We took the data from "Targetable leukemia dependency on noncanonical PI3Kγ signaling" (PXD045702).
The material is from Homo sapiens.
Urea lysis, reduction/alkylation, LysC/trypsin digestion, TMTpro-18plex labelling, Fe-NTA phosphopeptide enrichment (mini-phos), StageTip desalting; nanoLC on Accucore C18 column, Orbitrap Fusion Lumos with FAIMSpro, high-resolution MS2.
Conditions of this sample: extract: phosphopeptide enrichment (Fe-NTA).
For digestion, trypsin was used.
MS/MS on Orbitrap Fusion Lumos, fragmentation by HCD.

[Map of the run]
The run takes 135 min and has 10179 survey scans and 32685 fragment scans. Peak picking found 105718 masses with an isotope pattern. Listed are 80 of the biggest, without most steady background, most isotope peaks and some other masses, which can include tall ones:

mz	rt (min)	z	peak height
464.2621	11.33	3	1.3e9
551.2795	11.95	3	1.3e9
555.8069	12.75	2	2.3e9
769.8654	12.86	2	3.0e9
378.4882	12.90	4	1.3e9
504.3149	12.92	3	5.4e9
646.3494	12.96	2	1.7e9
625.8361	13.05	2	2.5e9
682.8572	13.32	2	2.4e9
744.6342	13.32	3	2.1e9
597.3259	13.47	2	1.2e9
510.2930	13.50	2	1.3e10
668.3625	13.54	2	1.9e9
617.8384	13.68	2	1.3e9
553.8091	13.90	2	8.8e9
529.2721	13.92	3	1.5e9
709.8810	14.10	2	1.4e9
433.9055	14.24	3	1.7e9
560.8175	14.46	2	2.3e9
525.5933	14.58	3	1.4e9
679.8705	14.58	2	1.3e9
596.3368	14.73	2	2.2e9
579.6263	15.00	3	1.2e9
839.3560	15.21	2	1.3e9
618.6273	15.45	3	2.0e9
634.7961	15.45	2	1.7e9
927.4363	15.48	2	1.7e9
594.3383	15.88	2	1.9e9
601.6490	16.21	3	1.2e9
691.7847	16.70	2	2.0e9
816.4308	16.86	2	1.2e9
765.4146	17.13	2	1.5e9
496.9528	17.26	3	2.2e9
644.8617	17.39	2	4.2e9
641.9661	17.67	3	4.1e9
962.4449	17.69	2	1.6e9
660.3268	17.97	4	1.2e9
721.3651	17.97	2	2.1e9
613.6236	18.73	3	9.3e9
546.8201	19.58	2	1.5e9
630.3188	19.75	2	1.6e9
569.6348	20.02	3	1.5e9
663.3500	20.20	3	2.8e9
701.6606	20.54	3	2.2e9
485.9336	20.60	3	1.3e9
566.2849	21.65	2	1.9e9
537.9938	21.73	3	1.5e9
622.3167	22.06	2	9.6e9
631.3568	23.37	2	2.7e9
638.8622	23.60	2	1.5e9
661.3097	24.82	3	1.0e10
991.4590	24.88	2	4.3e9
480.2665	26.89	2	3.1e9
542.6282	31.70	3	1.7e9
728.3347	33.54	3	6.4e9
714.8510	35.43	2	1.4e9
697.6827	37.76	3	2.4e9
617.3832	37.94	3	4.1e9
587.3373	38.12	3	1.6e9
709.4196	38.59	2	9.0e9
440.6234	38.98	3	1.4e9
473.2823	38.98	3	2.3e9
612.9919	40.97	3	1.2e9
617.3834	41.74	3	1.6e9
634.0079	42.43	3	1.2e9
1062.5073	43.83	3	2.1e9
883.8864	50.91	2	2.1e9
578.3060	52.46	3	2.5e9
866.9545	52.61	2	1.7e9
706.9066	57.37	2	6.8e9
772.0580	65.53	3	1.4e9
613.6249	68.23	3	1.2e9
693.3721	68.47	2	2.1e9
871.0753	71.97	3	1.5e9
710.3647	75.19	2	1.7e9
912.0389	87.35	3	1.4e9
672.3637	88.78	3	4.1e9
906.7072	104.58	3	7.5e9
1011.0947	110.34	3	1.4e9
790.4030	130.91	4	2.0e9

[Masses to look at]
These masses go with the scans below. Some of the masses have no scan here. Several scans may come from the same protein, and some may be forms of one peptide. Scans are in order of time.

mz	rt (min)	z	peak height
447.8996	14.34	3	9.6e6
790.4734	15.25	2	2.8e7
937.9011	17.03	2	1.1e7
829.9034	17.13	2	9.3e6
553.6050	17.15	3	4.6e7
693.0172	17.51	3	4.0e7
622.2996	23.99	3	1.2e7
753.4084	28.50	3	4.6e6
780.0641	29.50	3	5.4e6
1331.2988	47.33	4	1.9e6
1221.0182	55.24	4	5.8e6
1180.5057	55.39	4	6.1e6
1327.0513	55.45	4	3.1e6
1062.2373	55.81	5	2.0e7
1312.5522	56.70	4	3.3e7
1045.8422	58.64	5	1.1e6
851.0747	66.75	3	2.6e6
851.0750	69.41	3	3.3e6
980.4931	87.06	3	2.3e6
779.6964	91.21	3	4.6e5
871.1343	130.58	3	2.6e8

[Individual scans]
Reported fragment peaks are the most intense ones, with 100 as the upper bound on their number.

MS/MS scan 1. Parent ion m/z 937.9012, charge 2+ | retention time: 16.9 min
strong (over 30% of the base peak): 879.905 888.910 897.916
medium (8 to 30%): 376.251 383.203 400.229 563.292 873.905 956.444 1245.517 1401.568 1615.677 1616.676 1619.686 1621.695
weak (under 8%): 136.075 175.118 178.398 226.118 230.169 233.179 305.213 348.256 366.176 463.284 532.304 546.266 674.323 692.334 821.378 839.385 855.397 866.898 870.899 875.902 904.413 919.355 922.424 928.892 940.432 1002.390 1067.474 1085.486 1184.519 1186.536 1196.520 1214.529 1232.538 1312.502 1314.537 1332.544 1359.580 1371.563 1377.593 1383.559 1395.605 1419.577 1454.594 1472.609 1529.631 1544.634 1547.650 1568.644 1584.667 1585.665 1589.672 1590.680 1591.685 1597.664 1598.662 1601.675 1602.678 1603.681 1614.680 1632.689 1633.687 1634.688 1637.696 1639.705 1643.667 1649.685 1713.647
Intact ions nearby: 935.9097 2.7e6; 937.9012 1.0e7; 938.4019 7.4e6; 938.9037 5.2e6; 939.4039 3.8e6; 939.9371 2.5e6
Ions assigned: prec-H3PO4^2 at 888.910; y4 at 563.292; b1 at 376.251; y3 at 400.229; y3-NH3 at 383.203; y7 at 956.444; y9 at 1245.517; y11-H3PO4 at 1401.568; b8-H3PO4 at 1214.529; y1 at 175.118; y8 at 1085.486; y5 at 692.334; y10-H3PO4 at 1314.537; b3-H3PO4 at 532.304; y6 at 855.397; prec-H2O^2 at 928.892; y4-NH3 at 546.266; a1 at 348.256; cleaved tag at 305.213; b9-H3PO4 at 1377.593; y8-H2O at 1067.474; b2 at 463.284; internal PQ at 226.118; immonium Y at 136.075; b6-H2O at 1002.390; b5-H3PO4 at 821.378; b6-H3PO4 at 922.424; b8 at 1312.502; b5 at 919.355; y5-H2O at 674.323
Proposed peptide: (+304.21)-ASS(+79.97)C(+57.02)ETYEYPQR
How sure: 0.95

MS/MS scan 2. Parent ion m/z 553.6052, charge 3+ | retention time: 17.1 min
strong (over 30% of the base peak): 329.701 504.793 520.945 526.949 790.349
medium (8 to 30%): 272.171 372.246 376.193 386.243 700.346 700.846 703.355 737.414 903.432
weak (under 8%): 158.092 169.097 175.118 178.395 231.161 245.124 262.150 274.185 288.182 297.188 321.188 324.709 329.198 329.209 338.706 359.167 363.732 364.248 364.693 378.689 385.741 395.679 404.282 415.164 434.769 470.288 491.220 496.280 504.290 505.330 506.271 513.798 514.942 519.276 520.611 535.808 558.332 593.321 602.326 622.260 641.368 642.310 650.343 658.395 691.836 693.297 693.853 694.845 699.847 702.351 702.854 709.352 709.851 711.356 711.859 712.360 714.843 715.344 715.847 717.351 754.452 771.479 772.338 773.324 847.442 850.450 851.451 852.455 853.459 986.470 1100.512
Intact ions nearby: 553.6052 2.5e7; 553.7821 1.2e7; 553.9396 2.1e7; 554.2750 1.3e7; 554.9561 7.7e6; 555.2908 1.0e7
Ions assigned: prec-H3PO4^3 at 520.945; y7 at 790.349; b3-H3PO4^2 at 329.701; b4-H3PO4^2 at 386.243; y8 at 903.432; y3 at 376.193; b8-H3PO4^2 at 593.321; y1 at 175.118; b3^2 at 378.689; y6 at 693.297; y7^2 at 395.679; b2^2 at 288.182; y5 at 622.260; y9-H3PO4 at 986.470; b1^2 at 231.161; b9-H3PO4^2 at 650.343; y7-NH3 at 773.324; y10-H3PO4 at 1100.512; b4-H2O at 851.451; y4 at 491.220; b6-H3PO4^2 at 470.288; b10-H3PO4^2 at 693.853; y7-H2O at 772.338; b3-H3PO4 at 658.395; y3-NH3 at 359.167; b8^2 at 642.310; b2-NH3 at 558.332; internal PAMD at 415.164; y1-NH3 at 158.092; b7-H3PO4^2 at 535.808; y2 at 262.150; b6^2 at 519.276; b5-H3PO4^2 at 434.769; internal PA at 169.097; b4-H3PO4 at 771.479; y2-NH3 at 245.124
Proposed peptide: (+304.21)-RNT(+79.97)LPAMDNSR
How sure: 0.99

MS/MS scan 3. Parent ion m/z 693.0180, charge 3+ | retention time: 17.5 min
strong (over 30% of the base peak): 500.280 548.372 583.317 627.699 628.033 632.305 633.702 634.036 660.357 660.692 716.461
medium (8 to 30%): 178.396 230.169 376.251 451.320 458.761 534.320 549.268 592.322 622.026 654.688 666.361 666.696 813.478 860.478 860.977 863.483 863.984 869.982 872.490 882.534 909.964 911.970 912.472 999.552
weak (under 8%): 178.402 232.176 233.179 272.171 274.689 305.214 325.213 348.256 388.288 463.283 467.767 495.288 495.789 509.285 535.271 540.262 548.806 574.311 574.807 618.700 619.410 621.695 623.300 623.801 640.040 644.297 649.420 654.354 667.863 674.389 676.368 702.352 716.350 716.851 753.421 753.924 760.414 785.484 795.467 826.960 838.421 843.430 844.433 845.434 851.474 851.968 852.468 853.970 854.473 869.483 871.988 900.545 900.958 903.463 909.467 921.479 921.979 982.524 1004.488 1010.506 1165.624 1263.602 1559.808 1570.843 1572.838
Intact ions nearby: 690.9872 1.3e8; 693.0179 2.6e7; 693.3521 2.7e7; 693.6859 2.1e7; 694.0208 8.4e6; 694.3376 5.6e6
Ions assigned: prec-H3PO4^3+i at 660.692; y2 at 548.372; b7-H3PO4^2 at 500.280; y4 at 716.461; prec-H3PO4^3 at 660.357; b9-H3PO4^2 at 632.305; b7^2 at 549.268; y6-H3PO4 at 882.534; b3 at 534.320; b6^2 at 458.761; b7-H3PO4 at 999.552; b1 at 376.251; y1 at 451.320; b5 at 760.414; cleaved tag at 305.214; b11-H3PO4^2+i at 716.851; b2 at 463.283; y3 at 619.410; b11-H3PO4^2 at 716.350; b8-H3PO4^2 at 548.806; y5-H3PO4 at 785.484; a1 at 348.256; b9-H3PO4 at 1263.602; y2^2 at 274.689; b7-H2O^2 at 540.262
Proposed peptide: (+304.21)-ASAPERT(+79.97)PS(+79.97)PAPK(+304.21)
How sure: 0.99

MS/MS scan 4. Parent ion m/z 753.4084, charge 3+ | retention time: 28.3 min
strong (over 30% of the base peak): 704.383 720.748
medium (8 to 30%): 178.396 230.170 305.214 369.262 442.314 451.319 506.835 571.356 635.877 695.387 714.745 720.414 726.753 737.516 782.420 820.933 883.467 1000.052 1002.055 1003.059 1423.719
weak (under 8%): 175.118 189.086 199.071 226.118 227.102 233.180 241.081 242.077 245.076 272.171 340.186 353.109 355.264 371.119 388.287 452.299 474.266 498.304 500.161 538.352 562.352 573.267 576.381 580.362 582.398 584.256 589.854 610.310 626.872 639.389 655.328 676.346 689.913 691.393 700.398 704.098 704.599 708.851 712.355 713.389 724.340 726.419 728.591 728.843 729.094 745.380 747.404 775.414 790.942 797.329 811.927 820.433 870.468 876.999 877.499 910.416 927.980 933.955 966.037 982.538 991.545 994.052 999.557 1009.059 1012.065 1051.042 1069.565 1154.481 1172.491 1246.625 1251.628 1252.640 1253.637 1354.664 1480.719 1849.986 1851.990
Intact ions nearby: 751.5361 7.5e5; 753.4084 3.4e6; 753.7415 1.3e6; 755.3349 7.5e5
Ions assigned: prec-H3PO4^3 at 720.748; b1^2 at 369.262; y1 at 451.319; y11-H3PO4 at 1423.719; b1 at 737.516; y4 at 782.420; y5 at 883.467; cleaved tag at 305.214; y3 at 695.387; y2 at 580.362; b7-H3PO4^2 at 639.389; b3-H3PO4^2 at 452.299; b6-H3PO4^2 at 589.854; y2-H2O at 562.352; b10-H3PO4^2 at 790.942; y7 at 1069.565; y6 at 982.538; b8-H3PO4^2 at 689.913; prec-H2O^3 at 747.404
Proposed peptide: (+304.21)-K(+304.21)PS(+79.97)TSSVTSDEK(+304.21)
How sure: 0.85
Also possible: (+304.21)-K(+304.21)PSTS(+79.97)SVTSDEK(+304.21) (prob. 0.05)

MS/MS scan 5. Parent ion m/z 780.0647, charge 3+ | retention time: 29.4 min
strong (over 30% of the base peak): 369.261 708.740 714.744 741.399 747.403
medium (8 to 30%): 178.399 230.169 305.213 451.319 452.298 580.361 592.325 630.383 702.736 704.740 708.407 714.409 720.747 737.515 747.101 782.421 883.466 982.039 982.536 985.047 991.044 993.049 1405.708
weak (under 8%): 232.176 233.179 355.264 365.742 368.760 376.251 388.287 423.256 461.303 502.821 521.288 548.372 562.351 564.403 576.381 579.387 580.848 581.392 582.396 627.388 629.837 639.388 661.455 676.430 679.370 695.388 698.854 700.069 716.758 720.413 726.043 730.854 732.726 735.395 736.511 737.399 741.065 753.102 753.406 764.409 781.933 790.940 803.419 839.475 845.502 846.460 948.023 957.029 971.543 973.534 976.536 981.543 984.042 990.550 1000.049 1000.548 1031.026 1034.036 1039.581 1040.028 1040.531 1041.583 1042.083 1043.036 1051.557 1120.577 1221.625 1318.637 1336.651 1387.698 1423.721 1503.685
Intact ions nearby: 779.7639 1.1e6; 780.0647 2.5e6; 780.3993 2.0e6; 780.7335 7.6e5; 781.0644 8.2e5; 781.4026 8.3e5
Relative to scan 4, the neutral mass is about 79.97 Da heavier. The peaks in common include scan 4's b1, b1^2, y1, y2, y3, y4, y5 and y6.
Ions assigned: prec-H3PO4^3 at 747.403; b1^2 at 369.261; y1 at 451.319; y6 at 982.536; b1 at 737.515; y5 at 883.466; y2 at 580.361; y4 at 782.421; cleaved tag at 305.213; b3-H3PO4^2 at 452.298; y3 at 695.388; y7-H3PO4 at 1051.557; y11-H3PO4 at 1503.685; b4-H3PO4^2 at 502.821; y2-H2O at 562.351; b7-H3PO4^2 at 679.370; b6-H3PO4^2 at 629.837; y4-H2O at 764.409
Proposed peptide: (+304.21)-K(+304.21)PS(+79.97)TSS(+79.97)VTSDEK(+304.21)
How sure: 0.70
Also possible: (+304.21)-K(+304.21)PST(+79.97)SS(+79.97)VTSDEK(+304.21) (prob. 0.15); (+304.21)-K(+304.21)PS(+79.97)TS(+79.97)SVTSDEK(+304.21) (prob. 0.10)

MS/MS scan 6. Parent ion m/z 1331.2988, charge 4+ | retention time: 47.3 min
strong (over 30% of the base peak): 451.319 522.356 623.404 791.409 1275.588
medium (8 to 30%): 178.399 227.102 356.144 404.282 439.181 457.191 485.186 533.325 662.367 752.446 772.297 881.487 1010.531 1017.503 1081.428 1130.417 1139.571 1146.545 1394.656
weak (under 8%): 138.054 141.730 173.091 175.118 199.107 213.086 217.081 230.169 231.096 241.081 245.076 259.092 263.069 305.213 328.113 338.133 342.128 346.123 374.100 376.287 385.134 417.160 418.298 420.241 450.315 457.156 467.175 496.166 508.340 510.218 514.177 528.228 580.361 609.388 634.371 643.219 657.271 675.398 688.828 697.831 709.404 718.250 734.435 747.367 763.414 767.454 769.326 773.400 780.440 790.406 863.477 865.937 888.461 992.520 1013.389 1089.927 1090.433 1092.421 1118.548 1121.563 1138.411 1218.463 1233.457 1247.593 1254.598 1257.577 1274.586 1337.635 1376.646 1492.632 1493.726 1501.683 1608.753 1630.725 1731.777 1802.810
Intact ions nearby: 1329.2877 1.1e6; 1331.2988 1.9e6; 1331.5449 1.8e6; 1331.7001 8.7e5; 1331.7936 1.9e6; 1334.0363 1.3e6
Ions assigned: b8 at 1275.588; b4 at 791.409; y1 at 451.319; y3 at 623.404; y2 at 522.356; b7 at 1146.545; internal EEP at 356.144; y10-H3PO4 at 1394.656; b6 at 1017.503; y5 at 881.487; y4 at 752.446; internal EP at 227.102; b3 at 662.367; y6 at 1010.531; b1 at 404.282; y7 at 1139.571; internal EEEP at 485.186; internal PEET at 457.191; b2 at 533.325; b8-H2O at 1257.577; y10 at 1492.632; b11 at 1630.725; internal EE at 259.092; y8 at 1254.598; a8 at 1247.593; internal PEETAE at 657.271; internal EE-H2O at 241.081; b10 at 1501.683; a4 at 763.414; internal EDT-H2O at 328.113; cleaved tag at 305.213; internal EP-CO at 199.107; y4-H2O at 734.435; internal ED at 245.076; y6-H2O at 992.520; y5-H2O at 863.477; y9-H3PO4 at 1337.635; internal ET at 231.096; y12-H3PO4 at 1608.753; internal ET-H2O at 213.086; internal PEETA at 528.228; b12 at 1731.777; internal EDT at 346.123; y7-H2O at 1121.563; y11-H3PO4 at 1493.726; y10-H3PO4^2 at 697.831; b5 at 888.461; b13 at 1802.810; internal DT at 217.081; internal TAED at 417.160; a3 at 634.371; a7 at 1118.548; a1 at 376.287; b4-H2O at 773.400; internal TA at 173.091; internal M(+15.99)D at 263.069; y11-H3PO4^2 at 747.367; internal EEP-H2O at 338.133
Proposed peptide: (+304.21)-VEEEPEEEPEETAEDTTEDTEQDEDEEM(+15.99)DVGT(+79.97)DEEEETAK(+304.21) picked at isotope +1
How sure: 0.90

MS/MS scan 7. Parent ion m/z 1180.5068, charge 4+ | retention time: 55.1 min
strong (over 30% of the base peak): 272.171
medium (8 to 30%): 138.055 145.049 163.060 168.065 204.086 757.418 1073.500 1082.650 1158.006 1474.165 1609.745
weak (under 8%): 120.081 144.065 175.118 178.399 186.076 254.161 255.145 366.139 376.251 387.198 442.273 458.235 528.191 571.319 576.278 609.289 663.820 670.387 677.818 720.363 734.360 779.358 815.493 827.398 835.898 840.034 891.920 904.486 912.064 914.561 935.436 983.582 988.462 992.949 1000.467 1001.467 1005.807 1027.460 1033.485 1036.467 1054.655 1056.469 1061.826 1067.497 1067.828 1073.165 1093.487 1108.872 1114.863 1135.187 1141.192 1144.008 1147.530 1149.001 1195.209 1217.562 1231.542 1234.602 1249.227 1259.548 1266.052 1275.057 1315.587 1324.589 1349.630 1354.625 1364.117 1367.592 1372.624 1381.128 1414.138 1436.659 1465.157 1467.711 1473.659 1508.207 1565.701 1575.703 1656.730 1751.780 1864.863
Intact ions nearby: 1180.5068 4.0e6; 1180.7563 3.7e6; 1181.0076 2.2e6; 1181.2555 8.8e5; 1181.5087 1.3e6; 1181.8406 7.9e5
Ions assigned: y2 at 272.171; HexNAc oxonium at 204.086; Y1^3 at 1073.500; HexNAc fragment oxonium at 138.055; Y1^2 at 1609.745; HexNAc-2H2O oxonium at 168.065; y7 at 757.418; y5 at 571.319; HexNAc-H2O oxonium at 186.076; Y2^3 at 1141.192; y15 at 1751.780; HexHexNAc oxonium at 366.139; y8 at 904.486; y1 at 175.118; Y3^3 at 1195.209; y17-NH3^2 at 992.949; y11 at 1234.602; y6 at 670.387; y4 at 458.235; y13 at 1436.659; Y0^2 at 1508.207; y2-NH3 at 255.145; Y0^3 at 1005.807; y14 at 1565.701; b21^2 at 1372.624; Y4^3 at 1249.227; HexNAc fragment oxonium at 144.065; immonium F at 120.081; y12 at 1349.630; Hex2HexNAc oxonium at 528.191; b1 at 442.273; b15^2 at 1056.469; b7^2 at 576.278; y16 at 1864.863; y11-NH3^2 at 609.289; b21-NH3^2 at 1364.117; y17^2 at 1001.467; y2-H2O at 254.161; y3 at 387.198
Proposed peptide: (+304.21)-HNN(+1702.58)DTQHIWESDSNEFSVIADPR picked at isotope +1
How sure: 0.90

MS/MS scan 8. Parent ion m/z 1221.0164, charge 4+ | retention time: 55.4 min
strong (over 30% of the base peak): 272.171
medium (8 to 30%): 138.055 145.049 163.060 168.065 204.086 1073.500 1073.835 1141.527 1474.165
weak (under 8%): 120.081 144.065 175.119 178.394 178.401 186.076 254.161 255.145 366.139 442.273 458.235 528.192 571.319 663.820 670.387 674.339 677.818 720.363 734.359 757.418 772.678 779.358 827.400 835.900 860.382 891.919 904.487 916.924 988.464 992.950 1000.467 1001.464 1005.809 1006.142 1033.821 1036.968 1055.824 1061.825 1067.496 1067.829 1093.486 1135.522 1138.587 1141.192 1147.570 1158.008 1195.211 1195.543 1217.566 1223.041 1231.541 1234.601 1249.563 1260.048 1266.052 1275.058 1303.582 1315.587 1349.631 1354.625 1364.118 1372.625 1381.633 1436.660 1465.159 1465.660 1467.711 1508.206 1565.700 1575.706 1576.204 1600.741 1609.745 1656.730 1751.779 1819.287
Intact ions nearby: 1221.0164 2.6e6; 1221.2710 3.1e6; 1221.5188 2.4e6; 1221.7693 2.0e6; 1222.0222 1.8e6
Ions assigned: y2 at 272.171; Y1^3+i at 1073.835; HexNAc oxonium at 204.086; HexNAc fragment oxonium at 138.055; Y1^3 at 1073.500; Y2^3+i at 1141.527; HexNAc-2H2O oxonium at 168.065; Y3^3+i at 1195.543; Y1^2 at 1609.745; y7 at 757.418; HexNAc-H2O oxonium at 186.076; y5 at 571.319; HexHexNAc oxonium at 366.139; y1 at 175.119; y8 at 904.487; Y2^3 at 1141.192; y15 at 1751.779; y17-NH3^2 at 992.950; y11-NH3 at 1217.566; y11 at 1234.601; y4 at 458.235; y6 at 670.387; y2-NH3 at 255.145; Y0^3+i at 1006.142; y13 at 1436.660; Y3^3 at 1195.211; y17^2 at 1001.464; y14 at 1565.700; b1 at 442.273; b21^2 at 1372.625; Y0^2 at 1508.206; HexNAc fragment oxonium at 144.065; y2-H2O at 254.161; b21-NH3^2 at 1364.118; y12 at 1349.631; y10 at 1147.570; immonium F at 120.081; Y0^3 at 1005.809; Hex2HexNAc oxonium at 528.192; b18^2 at 1223.041
Proposed peptide: (+304.21)-HNN(+1864.63)DTQHIWESDSNEFSVIADPR picked at isotope +1
How sure: 0.90

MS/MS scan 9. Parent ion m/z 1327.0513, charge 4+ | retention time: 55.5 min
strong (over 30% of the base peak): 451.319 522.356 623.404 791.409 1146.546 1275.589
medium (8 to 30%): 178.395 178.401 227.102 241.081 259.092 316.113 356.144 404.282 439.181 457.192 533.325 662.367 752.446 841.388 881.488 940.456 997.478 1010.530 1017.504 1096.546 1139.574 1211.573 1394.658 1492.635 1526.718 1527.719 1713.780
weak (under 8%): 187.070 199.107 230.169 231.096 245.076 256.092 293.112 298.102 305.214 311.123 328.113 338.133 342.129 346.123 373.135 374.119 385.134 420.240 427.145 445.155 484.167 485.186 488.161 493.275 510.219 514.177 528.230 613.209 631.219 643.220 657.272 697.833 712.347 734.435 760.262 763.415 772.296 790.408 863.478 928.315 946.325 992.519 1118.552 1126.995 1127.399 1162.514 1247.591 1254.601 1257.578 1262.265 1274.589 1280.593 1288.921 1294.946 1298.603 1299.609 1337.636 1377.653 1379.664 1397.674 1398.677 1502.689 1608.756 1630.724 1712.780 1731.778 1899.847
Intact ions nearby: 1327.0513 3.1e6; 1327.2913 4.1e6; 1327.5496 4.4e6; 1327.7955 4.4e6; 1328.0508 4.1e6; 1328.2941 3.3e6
Ions assigned: b8 at 1275.589; b4 at 791.409; y1 at 451.319; y2 at 522.356; y3 at 623.404; b7 at 1146.546; internal EEP at 356.144; y4 at 752.446; y10-H3PO4 at 1394.658; internal EP at 227.102; y5 at 881.488; b6 at 1017.504; y6 at 1010.530; b3 at 662.367; b1 at 404.282; internal AED at 316.113; internal EE at 259.092; internal PEET at 457.192; b2 at 533.325; internal EE-H2O at 241.081; y7 at 1139.574; y10 at 1492.635; internal EEEP at 485.186; b11 at 1630.724; a4 at 763.415; a8 at 1247.591; y5-H2O at 863.478; internal EP-CO at 199.107; b8-H2O at 1257.578; y8 at 1254.601; internal EDT-H2O at 328.113; y9-H3PO4 at 1337.636; internal AED-H2O at 298.102; internal ET at 231.096; internal ED at 245.076; internal EQD at 373.135; internal EDT at 346.123; y4-H2O at 734.435; cleaved tag at 305.214; y6-H2O at 992.519; y10-H3PO4^2 at 697.833; b12 at 1731.778; internal EEP-H2O at 338.133; internal EDE at 374.119; a7 at 1118.552; internal QDED at 488.161; internal PEETAE at 657.272; y12-H3PO4 at 1608.756; internal PEETA at 528.230
Proposed peptide: (+304.21)-VEEEPEEEPEETAEDTTEDTEQDEDEEMDVGT(+79.97)DEEEETAK(+304.21)
How sure: 0.90

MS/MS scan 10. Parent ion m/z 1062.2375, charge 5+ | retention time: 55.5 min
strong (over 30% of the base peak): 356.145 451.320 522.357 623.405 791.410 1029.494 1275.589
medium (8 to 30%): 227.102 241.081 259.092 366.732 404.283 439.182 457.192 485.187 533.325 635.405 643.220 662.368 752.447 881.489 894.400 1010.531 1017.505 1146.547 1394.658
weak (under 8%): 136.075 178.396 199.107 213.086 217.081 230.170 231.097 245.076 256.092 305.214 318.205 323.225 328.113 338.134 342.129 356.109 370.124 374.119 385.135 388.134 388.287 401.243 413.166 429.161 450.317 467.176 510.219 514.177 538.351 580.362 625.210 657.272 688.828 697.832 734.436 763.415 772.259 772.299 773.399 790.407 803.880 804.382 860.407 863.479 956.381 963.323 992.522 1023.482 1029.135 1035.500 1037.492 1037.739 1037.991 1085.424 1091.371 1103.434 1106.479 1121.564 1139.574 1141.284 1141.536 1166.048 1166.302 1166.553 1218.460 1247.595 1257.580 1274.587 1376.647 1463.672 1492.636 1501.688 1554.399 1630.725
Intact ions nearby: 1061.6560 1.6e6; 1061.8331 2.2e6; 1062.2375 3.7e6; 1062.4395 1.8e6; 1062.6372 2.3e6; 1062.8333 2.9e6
Ions assigned: b4 at 791.410; b8 at 1275.589; y1 at 451.320; y2 at 522.357; y3 at 623.405; internal EEP at 356.145; b7 at 1146.547; b6 at 1017.505; internal EP at 227.102; y4 at 752.447; y5 at 881.489; b3 at 662.368; internal EEEP at 485.187; internal EE at 259.092; y10-H3PO4 at 1394.658; b1 at 404.283; y6 at 1010.531; internal EE-H2O at 241.081; internal PEET at 457.192; b2 at 533.325; internal EP-CO at 199.107; internal ED at 245.076; internal PEETAE at 657.272; a4 at 763.415; y4-H2O at 734.436; b8-H2O at 1257.580; a8 at 1247.595; internal EDE at 374.119; internal ET-H2O at 213.086; internal ET at 231.097; y5-H2O at 863.479; y10 at 1492.636; b10 at 1501.688; y7 at 1139.574; internal EEP-H2O at 338.134; cleaved tag at 305.214; b4-H2O at 773.399; b11 at 1630.725; internal DT at 217.081; y6-H2O at 992.522; internal EDE-H2O at 356.109; internal EEE at 388.134; y10-H3PO4^2 at 697.832; internal EEE-H2O at 370.124; y7-H2O at 1121.564
Proposed peptide: (+304.21)-VEEEPEEEPEETAEDTTEDTEQDEDEEMDVGT(+79.97)DEEEETAK(+304.21) picked at isotope +2
How sure: 0.85

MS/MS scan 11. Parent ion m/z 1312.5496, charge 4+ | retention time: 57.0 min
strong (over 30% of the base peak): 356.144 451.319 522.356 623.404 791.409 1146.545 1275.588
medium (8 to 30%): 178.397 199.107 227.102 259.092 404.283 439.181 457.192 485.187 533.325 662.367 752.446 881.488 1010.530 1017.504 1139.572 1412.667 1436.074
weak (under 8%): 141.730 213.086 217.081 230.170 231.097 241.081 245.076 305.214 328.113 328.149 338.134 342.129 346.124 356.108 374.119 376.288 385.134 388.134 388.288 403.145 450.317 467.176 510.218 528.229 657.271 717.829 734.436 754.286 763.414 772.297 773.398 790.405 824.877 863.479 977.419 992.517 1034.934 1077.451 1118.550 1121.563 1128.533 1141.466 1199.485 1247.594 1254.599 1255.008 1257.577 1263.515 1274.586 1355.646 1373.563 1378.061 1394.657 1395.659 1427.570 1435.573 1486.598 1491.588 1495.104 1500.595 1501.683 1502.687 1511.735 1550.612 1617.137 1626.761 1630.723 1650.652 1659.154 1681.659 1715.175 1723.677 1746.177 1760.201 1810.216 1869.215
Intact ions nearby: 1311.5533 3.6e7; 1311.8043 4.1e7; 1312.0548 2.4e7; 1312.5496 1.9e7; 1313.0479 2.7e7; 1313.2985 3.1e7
Compared with scan 9, the neutral mass is about 58.01 Da lighter. Recurring here: scan 9's y1, y2, y3, y4, y5, y6, y7 and y8.
Ions assigned: b8 at 1275.588; b4 at 791.409; y1 at 451.319; y2 at 522.356; y3 at 623.404; internal EEP at 356.144; b7 at 1146.545; internal EP at 227.102; y4 at 752.446; b6 at 1017.504; y10 at 1412.667; y5 at 881.488; b3 at 662.367; b1 at 404.283; y6 at 1010.530; b2 at 533.325; internal EE at 259.092; y7 at 1139.572; internal EEEP at 485.187; internal EP-CO at 199.107; internal PEET at 457.192; y22^2+i at 1436.074; y8 at 1254.599; y11 at 1511.735; internal EE-H2O at 241.081; a4 at 763.414; a8 at 1247.594; b8-H2O at 1257.577; internal ED at 245.076; internal PEETAE at 657.271; b10+i at 1502.687; b11 at 1630.723; y4-H2O at 734.436; y9 at 1355.646; internal ET at 231.097; y12 at 1626.761; b10 at 1501.683; cleaved tag at 305.214; y5-H2O at 863.479; y10-H2O+i at 1395.659; internal DEE at 374.119; b4-H2O at 773.398; y22^2 at 1435.573; y10-H2O at 1394.657; internal EEP-H2O at 338.134; internal DT at 217.081; y7-H2O at 1121.563; internal PEETA at 528.229; internal GTDE at 403.145; internal EDT-H2O at 328.113; y21^2 at 1378.061; y17^2 at 1141.466; a1 at 376.288; y24^2 at 1550.612; a7 at 1118.550; internal EEE at 388.134; y23-NH3^2 at 1491.588; b7-H2O at 1128.533; internal ET-H2O at 213.086; internal DEE-H2O at 356.108; y6-H2O at 992.517; internal EDT at 346.124
Proposed peptide: (+304.21)-VEEEPEEEPEETAEDTTEDTEQDEDEEMDVGTDEEEETAK(+304.21) plus a sodium ion in place of a proton (+21.982 Da), site not determined
How sure: 0.90

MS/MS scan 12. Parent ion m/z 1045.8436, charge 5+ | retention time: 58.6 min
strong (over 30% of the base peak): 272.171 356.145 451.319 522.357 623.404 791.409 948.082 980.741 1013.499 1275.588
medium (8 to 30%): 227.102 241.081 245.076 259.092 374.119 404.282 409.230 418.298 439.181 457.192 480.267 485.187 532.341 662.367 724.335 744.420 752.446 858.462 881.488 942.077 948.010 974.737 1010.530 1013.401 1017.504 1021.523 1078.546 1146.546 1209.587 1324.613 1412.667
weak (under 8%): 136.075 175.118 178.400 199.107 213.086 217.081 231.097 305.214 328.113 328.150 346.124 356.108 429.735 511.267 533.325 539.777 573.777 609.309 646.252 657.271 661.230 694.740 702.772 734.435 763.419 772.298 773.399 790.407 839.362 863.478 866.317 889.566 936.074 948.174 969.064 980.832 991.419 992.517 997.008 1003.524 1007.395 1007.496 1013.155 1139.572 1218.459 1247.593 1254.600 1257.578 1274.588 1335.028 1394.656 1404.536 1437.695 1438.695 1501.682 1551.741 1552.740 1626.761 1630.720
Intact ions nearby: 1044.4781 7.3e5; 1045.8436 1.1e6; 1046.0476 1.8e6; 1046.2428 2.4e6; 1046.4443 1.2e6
Relative to scan 11, the neutral mass is about 21.99 Da lighter. The peaks in common include scan 11's y3, y4, y5, y6, y7, y8, y10 and y12.
Ions assigned: b4 at 791.409; b8 at 1275.588; y1 at 451.319; y2 at 522.357; y3 at 623.404; internal EEP at 356.145; b7 at 1146.546; b6 at 1017.504; y4 at 752.446; internal EP at 227.102; y10 at 1412.667; y5 at 881.488; internal EEEP at 485.187; b3 at 662.367; internal EE at 259.092; internal ED at 245.076; b1 at 404.282; internal EE-H2O at 241.081; y6 at 1010.530; internal PEET at 457.192; internal EDE at 374.119; a4 at 763.419; internal PEETAE at 657.271; y8 at 1254.600; internal EP-CO at 199.107; y10-H2O at 1394.656; b2 at 533.325; b8-H2O at 1257.578; cleaved tag at 305.214; y4-H2O at 734.435; internal DT at 217.081; internal EDT at 346.124; y5-H2O at 863.478; a8 at 1247.593; y7 at 1139.572; internal ET-H2O at 213.086; internal EDT-H2O at 328.113; internal ET at 231.097; b4-H2O at 773.399; y6-H2O at 992.517; internal EDE-H2O at 356.108; b11 at 1630.720; b10 at 1501.682; y12 at 1626.761
Proposed peptide: (+304.21)-VEEEPEEEPEETAEDTTEDTEQDEDEEMDVGTDEEEETAK(+304.21)
How sure: 0.90

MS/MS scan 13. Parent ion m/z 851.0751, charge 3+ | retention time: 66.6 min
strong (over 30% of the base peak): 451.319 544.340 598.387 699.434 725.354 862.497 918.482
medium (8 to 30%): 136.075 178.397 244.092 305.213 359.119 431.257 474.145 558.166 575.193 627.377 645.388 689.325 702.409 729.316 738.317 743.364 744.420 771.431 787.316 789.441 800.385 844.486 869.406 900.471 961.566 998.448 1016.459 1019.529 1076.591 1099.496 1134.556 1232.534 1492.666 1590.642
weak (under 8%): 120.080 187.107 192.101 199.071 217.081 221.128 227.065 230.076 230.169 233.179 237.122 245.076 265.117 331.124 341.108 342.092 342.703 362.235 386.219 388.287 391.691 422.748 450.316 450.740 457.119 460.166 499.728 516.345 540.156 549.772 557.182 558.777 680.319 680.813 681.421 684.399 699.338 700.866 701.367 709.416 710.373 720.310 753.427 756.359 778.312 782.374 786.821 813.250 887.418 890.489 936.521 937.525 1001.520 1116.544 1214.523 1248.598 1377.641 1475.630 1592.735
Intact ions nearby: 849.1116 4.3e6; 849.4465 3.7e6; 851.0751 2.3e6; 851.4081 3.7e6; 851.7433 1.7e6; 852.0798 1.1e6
Ions assigned: y2 at 598.387; y4 at 862.497; y3 at 699.434; y1 at 451.319; b4-H2O at 725.354; b3-H3PO4 at 544.340; b7-H3PO4 at 918.482; b7 at 1016.459; immonium Y at 136.075; internal DNE at 359.119; b9-H3PO4 at 1134.556; b6-H2O at 869.406; b7-H2O at 998.448; b4-H3PO4 at 645.388; y6 at 1076.591; b5-H3PO4 at 702.409; b9 at 1232.534; b8-H2O at 1099.496; b12-H3PO4 at 1492.666; internal NE at 244.092; y4-H2O at 844.486; b5 at 800.385; y5 at 961.566; b6-H3PO4 at 789.441; b12 at 1590.642; b2-H3PO4 at 431.257; cleaved tag at 305.213; b8-H3PO4 at 1019.529; b4 at 743.364; internal DNED at 474.145; internal YT-CO at 237.122; b5-H2O at 782.374; internal DN at 230.076; internal YT at 265.117; internal TDN at 331.124; internal SE-H2O at 199.071; internal ETDN at 460.166; internal SE at 217.081; b11 at 1475.630; b6 at 887.418; immonium F at 120.080; b1 at 362.235; b10-H3PO4 at 1248.598; internal DNE-H2O at 341.108; b9-H2O at 1214.523; y4-H2O^2 at 422.748; internal ED at 245.076; y3-H2O at 681.421; b11-H3PO4 at 1377.641; internal ED-H2O at 227.065
Proposed peptide: (+304.21)-GS(+79.97)LTGSETDNEDVYTFK(+304.21)
How sure: 0.99

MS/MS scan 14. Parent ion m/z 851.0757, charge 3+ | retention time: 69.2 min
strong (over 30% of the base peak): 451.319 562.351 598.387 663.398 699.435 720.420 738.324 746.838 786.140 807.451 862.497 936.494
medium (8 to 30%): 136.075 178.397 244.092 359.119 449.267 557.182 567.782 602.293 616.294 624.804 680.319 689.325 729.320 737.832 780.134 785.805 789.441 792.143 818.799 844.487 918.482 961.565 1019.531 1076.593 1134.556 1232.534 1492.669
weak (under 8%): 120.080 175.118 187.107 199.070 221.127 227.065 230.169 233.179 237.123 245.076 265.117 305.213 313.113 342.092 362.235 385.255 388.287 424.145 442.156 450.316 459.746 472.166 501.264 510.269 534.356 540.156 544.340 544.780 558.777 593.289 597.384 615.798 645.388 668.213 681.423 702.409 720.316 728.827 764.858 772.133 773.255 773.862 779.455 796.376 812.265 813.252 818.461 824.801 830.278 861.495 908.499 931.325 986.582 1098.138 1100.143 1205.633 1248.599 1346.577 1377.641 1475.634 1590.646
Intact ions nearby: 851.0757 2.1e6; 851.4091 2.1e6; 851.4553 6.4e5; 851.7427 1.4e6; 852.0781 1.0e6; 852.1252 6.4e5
Same precursor as scan 13, but 3 min later. A modification may sit on another residue here, which would move the fragments between the two sites. The peaks in common include that scan's b9, b12, y1, y2, y3, y4, y5 and y6.
Ions assigned: y4 at 862.497; y3 at 699.435; y1 at 451.319; y2 at 598.387; b4 at 663.398; b3 at 562.351; b7 at 936.494; b6 at 807.451; b5 at 720.420; b9-H3PO4 at 1134.556; y6 at 1076.593; y5 at 961.565; b8-H3PO4 at 1019.531; immonium Y at 136.075; b2 at 449.267; b9 at 1232.534; b7-H2O at 918.482; y4-H2O at 844.487; b6-H2O at 789.441; internal DNE at 359.119; b12-H3PO4 at 1492.669; internal NE at 244.092; b4-H2O at 645.388; a3 at 534.356; b10-H3PO4 at 1248.599; cleaved tag at 305.213; b1 at 362.235; b12 at 1590.646; internal YT at 265.117; internal YT-CO at 237.123; b3-H2O at 544.340; a6 at 779.455; y3-H2O at 681.423; internal ED at 245.076; b5-H2O at 702.409; y7 at 1205.633; b11-H3PO4 at 1377.641; a7 at 908.499; immonium F at 120.080; b10 at 1346.577; internal ED-H2O at 227.065
Proposed peptide: (+304.21)-GSLTGSET(+79.97)DNEDVYTFK(+304.21)
How sure: 0.98

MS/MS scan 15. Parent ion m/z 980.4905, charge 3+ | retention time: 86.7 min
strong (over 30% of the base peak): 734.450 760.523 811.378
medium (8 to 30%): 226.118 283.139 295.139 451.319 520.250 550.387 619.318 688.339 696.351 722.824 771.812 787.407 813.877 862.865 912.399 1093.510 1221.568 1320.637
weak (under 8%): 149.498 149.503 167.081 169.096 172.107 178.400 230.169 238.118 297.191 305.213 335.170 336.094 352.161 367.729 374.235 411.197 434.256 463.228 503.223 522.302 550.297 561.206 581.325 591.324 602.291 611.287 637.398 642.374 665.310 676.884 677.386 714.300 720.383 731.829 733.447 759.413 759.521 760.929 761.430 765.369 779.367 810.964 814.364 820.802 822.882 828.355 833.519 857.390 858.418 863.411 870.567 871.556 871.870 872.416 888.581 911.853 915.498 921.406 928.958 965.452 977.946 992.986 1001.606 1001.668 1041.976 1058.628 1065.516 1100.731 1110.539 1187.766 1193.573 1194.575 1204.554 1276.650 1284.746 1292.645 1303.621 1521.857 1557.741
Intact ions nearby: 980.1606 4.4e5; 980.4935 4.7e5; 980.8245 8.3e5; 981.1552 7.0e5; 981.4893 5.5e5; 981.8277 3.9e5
Ions assigned: y3 at 734.450; b4 at 811.378; y1 at 451.319; b9 at 1320.637; b8 at 1221.568; b7 at 1093.510; b3 at 696.351; internal PGQ at 283.139; internal PQ at 226.118; y7 at 1058.628; y4 at 833.519; y6 at 1001.606; y10-H3PO4^2+i at 677.386; y2 at 637.398; y10-H3PO4^2 at 676.884; y12-H3PO4^2+i at 761.430; b6 at 965.452; b1 at 434.256; internal PAS(+79.97)PQ at 561.206; internal PAS(+79.97) at 336.094; y3^2 at 367.729; internal PGQQ at 411.197; internal PA at 169.096; internal PQGPAV at 550.297; a9 at 1292.645; cleaved tag at 305.213; a8+i at 1194.575; b9-NH3 at 1303.621; b2 at 581.325; b12-H3PO4 at 1557.741; y12-H3PO4^2 at 760.929; a8 at 1193.573; y9^2 at 642.374; a7 at 1065.516
Proposed peptide: (+304.21)-EFDDPGQQVPAS(+79.97)PQGPAVPWK(+304.21) picked at isotope +1
How sure: 0.98

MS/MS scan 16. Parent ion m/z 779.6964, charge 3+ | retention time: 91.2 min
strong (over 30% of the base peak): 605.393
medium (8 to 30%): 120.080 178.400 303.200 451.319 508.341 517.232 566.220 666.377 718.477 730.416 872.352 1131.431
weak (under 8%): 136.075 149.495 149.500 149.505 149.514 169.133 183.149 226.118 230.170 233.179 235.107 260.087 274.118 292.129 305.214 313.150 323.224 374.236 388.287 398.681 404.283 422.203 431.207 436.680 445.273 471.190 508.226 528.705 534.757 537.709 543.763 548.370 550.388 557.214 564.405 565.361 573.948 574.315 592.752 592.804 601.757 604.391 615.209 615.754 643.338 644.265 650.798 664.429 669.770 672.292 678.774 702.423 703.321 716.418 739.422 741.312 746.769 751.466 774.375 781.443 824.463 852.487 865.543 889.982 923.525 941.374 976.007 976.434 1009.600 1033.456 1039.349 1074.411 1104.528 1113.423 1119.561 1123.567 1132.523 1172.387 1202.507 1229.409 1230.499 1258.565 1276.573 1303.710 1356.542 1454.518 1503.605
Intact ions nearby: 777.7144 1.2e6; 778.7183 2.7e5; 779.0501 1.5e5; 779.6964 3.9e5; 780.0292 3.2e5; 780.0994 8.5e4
Ions assigned: y3 at 605.393; y3^2 at 303.200; y1 at 451.319; immonium F at 120.080; y2 at 508.341; b5-H3PO4 at 872.352; y4 at 718.477; b8-H3PO4 at 1131.431; b8 at 1229.409; b4-H3PO4 at 741.312; b7-H3PO4 at 1074.411; internal GSF-H2O at 274.118; b9-H3PO4 at 1230.499; b7 at 1172.387; cleaved tag at 305.214; b3-H3PO4 at 574.315; b3 at 672.292; b6-H2O at 1039.349; y7 at 1009.600; b11-H2O at 1454.518; y5 at 865.543; b2-H3PO4 at 445.273; internal SDG at 260.087; internal GSF at 292.129; internal SF at 235.107
Proposed peptide: (+304.21)-S(+79.97)AES(+79.97)MSDGVGSFLPGK(+304.21)
How sure: 0.99

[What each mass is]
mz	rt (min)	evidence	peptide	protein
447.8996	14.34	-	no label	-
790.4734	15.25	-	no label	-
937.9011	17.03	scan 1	(+304.21)-ASS(+79.97)C(+57.02)ETYEYPQR	GAB2
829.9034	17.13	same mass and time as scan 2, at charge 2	(+304.21)-RNT(+79.97)LPAMDNSR	GAB2
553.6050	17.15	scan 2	(+304.21)-RNT(+79.97)LPAMDNSR	GAB2
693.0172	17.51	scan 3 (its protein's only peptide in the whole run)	(+304.21)-ASAPERT(+79.97)PS(+79.97)PAPK(+304.21)	NSUN5 (or a close relative) (rests on one peptide)
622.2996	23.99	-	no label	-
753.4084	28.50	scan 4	(+304.21)-K(+304.21)PS(+79.97)TSSVTSDEK(+304.21) (site uncertain)	GAB2
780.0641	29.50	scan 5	(+304.21)-K(+304.21)PS(+79.97)TSS(+79.97)VTSDEK(+304.21) (site uncertain)	GAB2
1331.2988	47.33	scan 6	(+304.21)-VEEEPEEEPEETAEDTTEDTEQDEDEEM(+15.99)DVGT(+79.97)DEEEETAK(+304.21) picked at isotope +1	HSP90B1
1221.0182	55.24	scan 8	(+304.21)-HNN(+1864.63)DTQHIWESDSNEFSVIADPR picked at isotope +1	HSP90B1
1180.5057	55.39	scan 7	(+304.21)-HNN(+1702.58)DTQHIWESDSNEFSVIADPR picked at isotope +1	HSP90B1
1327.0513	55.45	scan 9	(+304.21)-VEEEPEEEPEETAEDTTEDTEQDEDEEMDVGT(+79.97)DEEEETAK(+304.21)	HSP90B1
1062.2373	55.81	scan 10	(+304.21)-VEEEPEEEPEETAEDTTEDTEQDEDEEMDVGT(+79.97)DEEEETAK(+304.21) picked at isotope +2	HSP90B1
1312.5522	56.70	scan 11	(+304.21)-VEEEPEEEPEETAEDTTEDTEQDEDEEMDVGTDEEEETAK(+304.21) plus a sodium ion in place of a proton (+21.982 Da), site not determined	HSP90B1
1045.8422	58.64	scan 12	(+304.21)-VEEEPEEEPEETAEDTTEDTEQDEDEEMDVGTDEEEETAK(+304.21)	HSP90B1
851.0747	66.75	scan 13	(+304.21)-GS(+79.97)LTGSETDNEDVYTFK(+304.21)	GAB2
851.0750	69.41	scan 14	(+304.21)-GSLTGSET(+79.97)DNEDVYTFK(+304.21)	GAB2
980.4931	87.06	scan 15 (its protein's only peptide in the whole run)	(+304.21)-EFDDPGQQVPAS(+79.97)PQGPAVPWK(+304.21) picked at isotope +1	ZNF397 (rests on one peptide)
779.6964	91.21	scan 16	(+304.21)-S(+79.97)AES(+79.97)MSDGVGSFLPGK(+304.21)	GAB2
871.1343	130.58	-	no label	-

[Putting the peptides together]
- Scans 1, 2, 4, 5, 13, 14 and 16: 5 peptides of GRB2-associated-binding protein 2 (GAB2, Q9UQC2). These scans cover residues 280-296, 389-399, 403-414, 422-437 and 629-640 of its 676 residues.
- Scans 6, 7, 8, 9, 10, 11 and 12: 2 peptides of Endoplasmin (HSP90B1, P14625). These scans cover residues 215-237 and 755-794 of its 803 residues.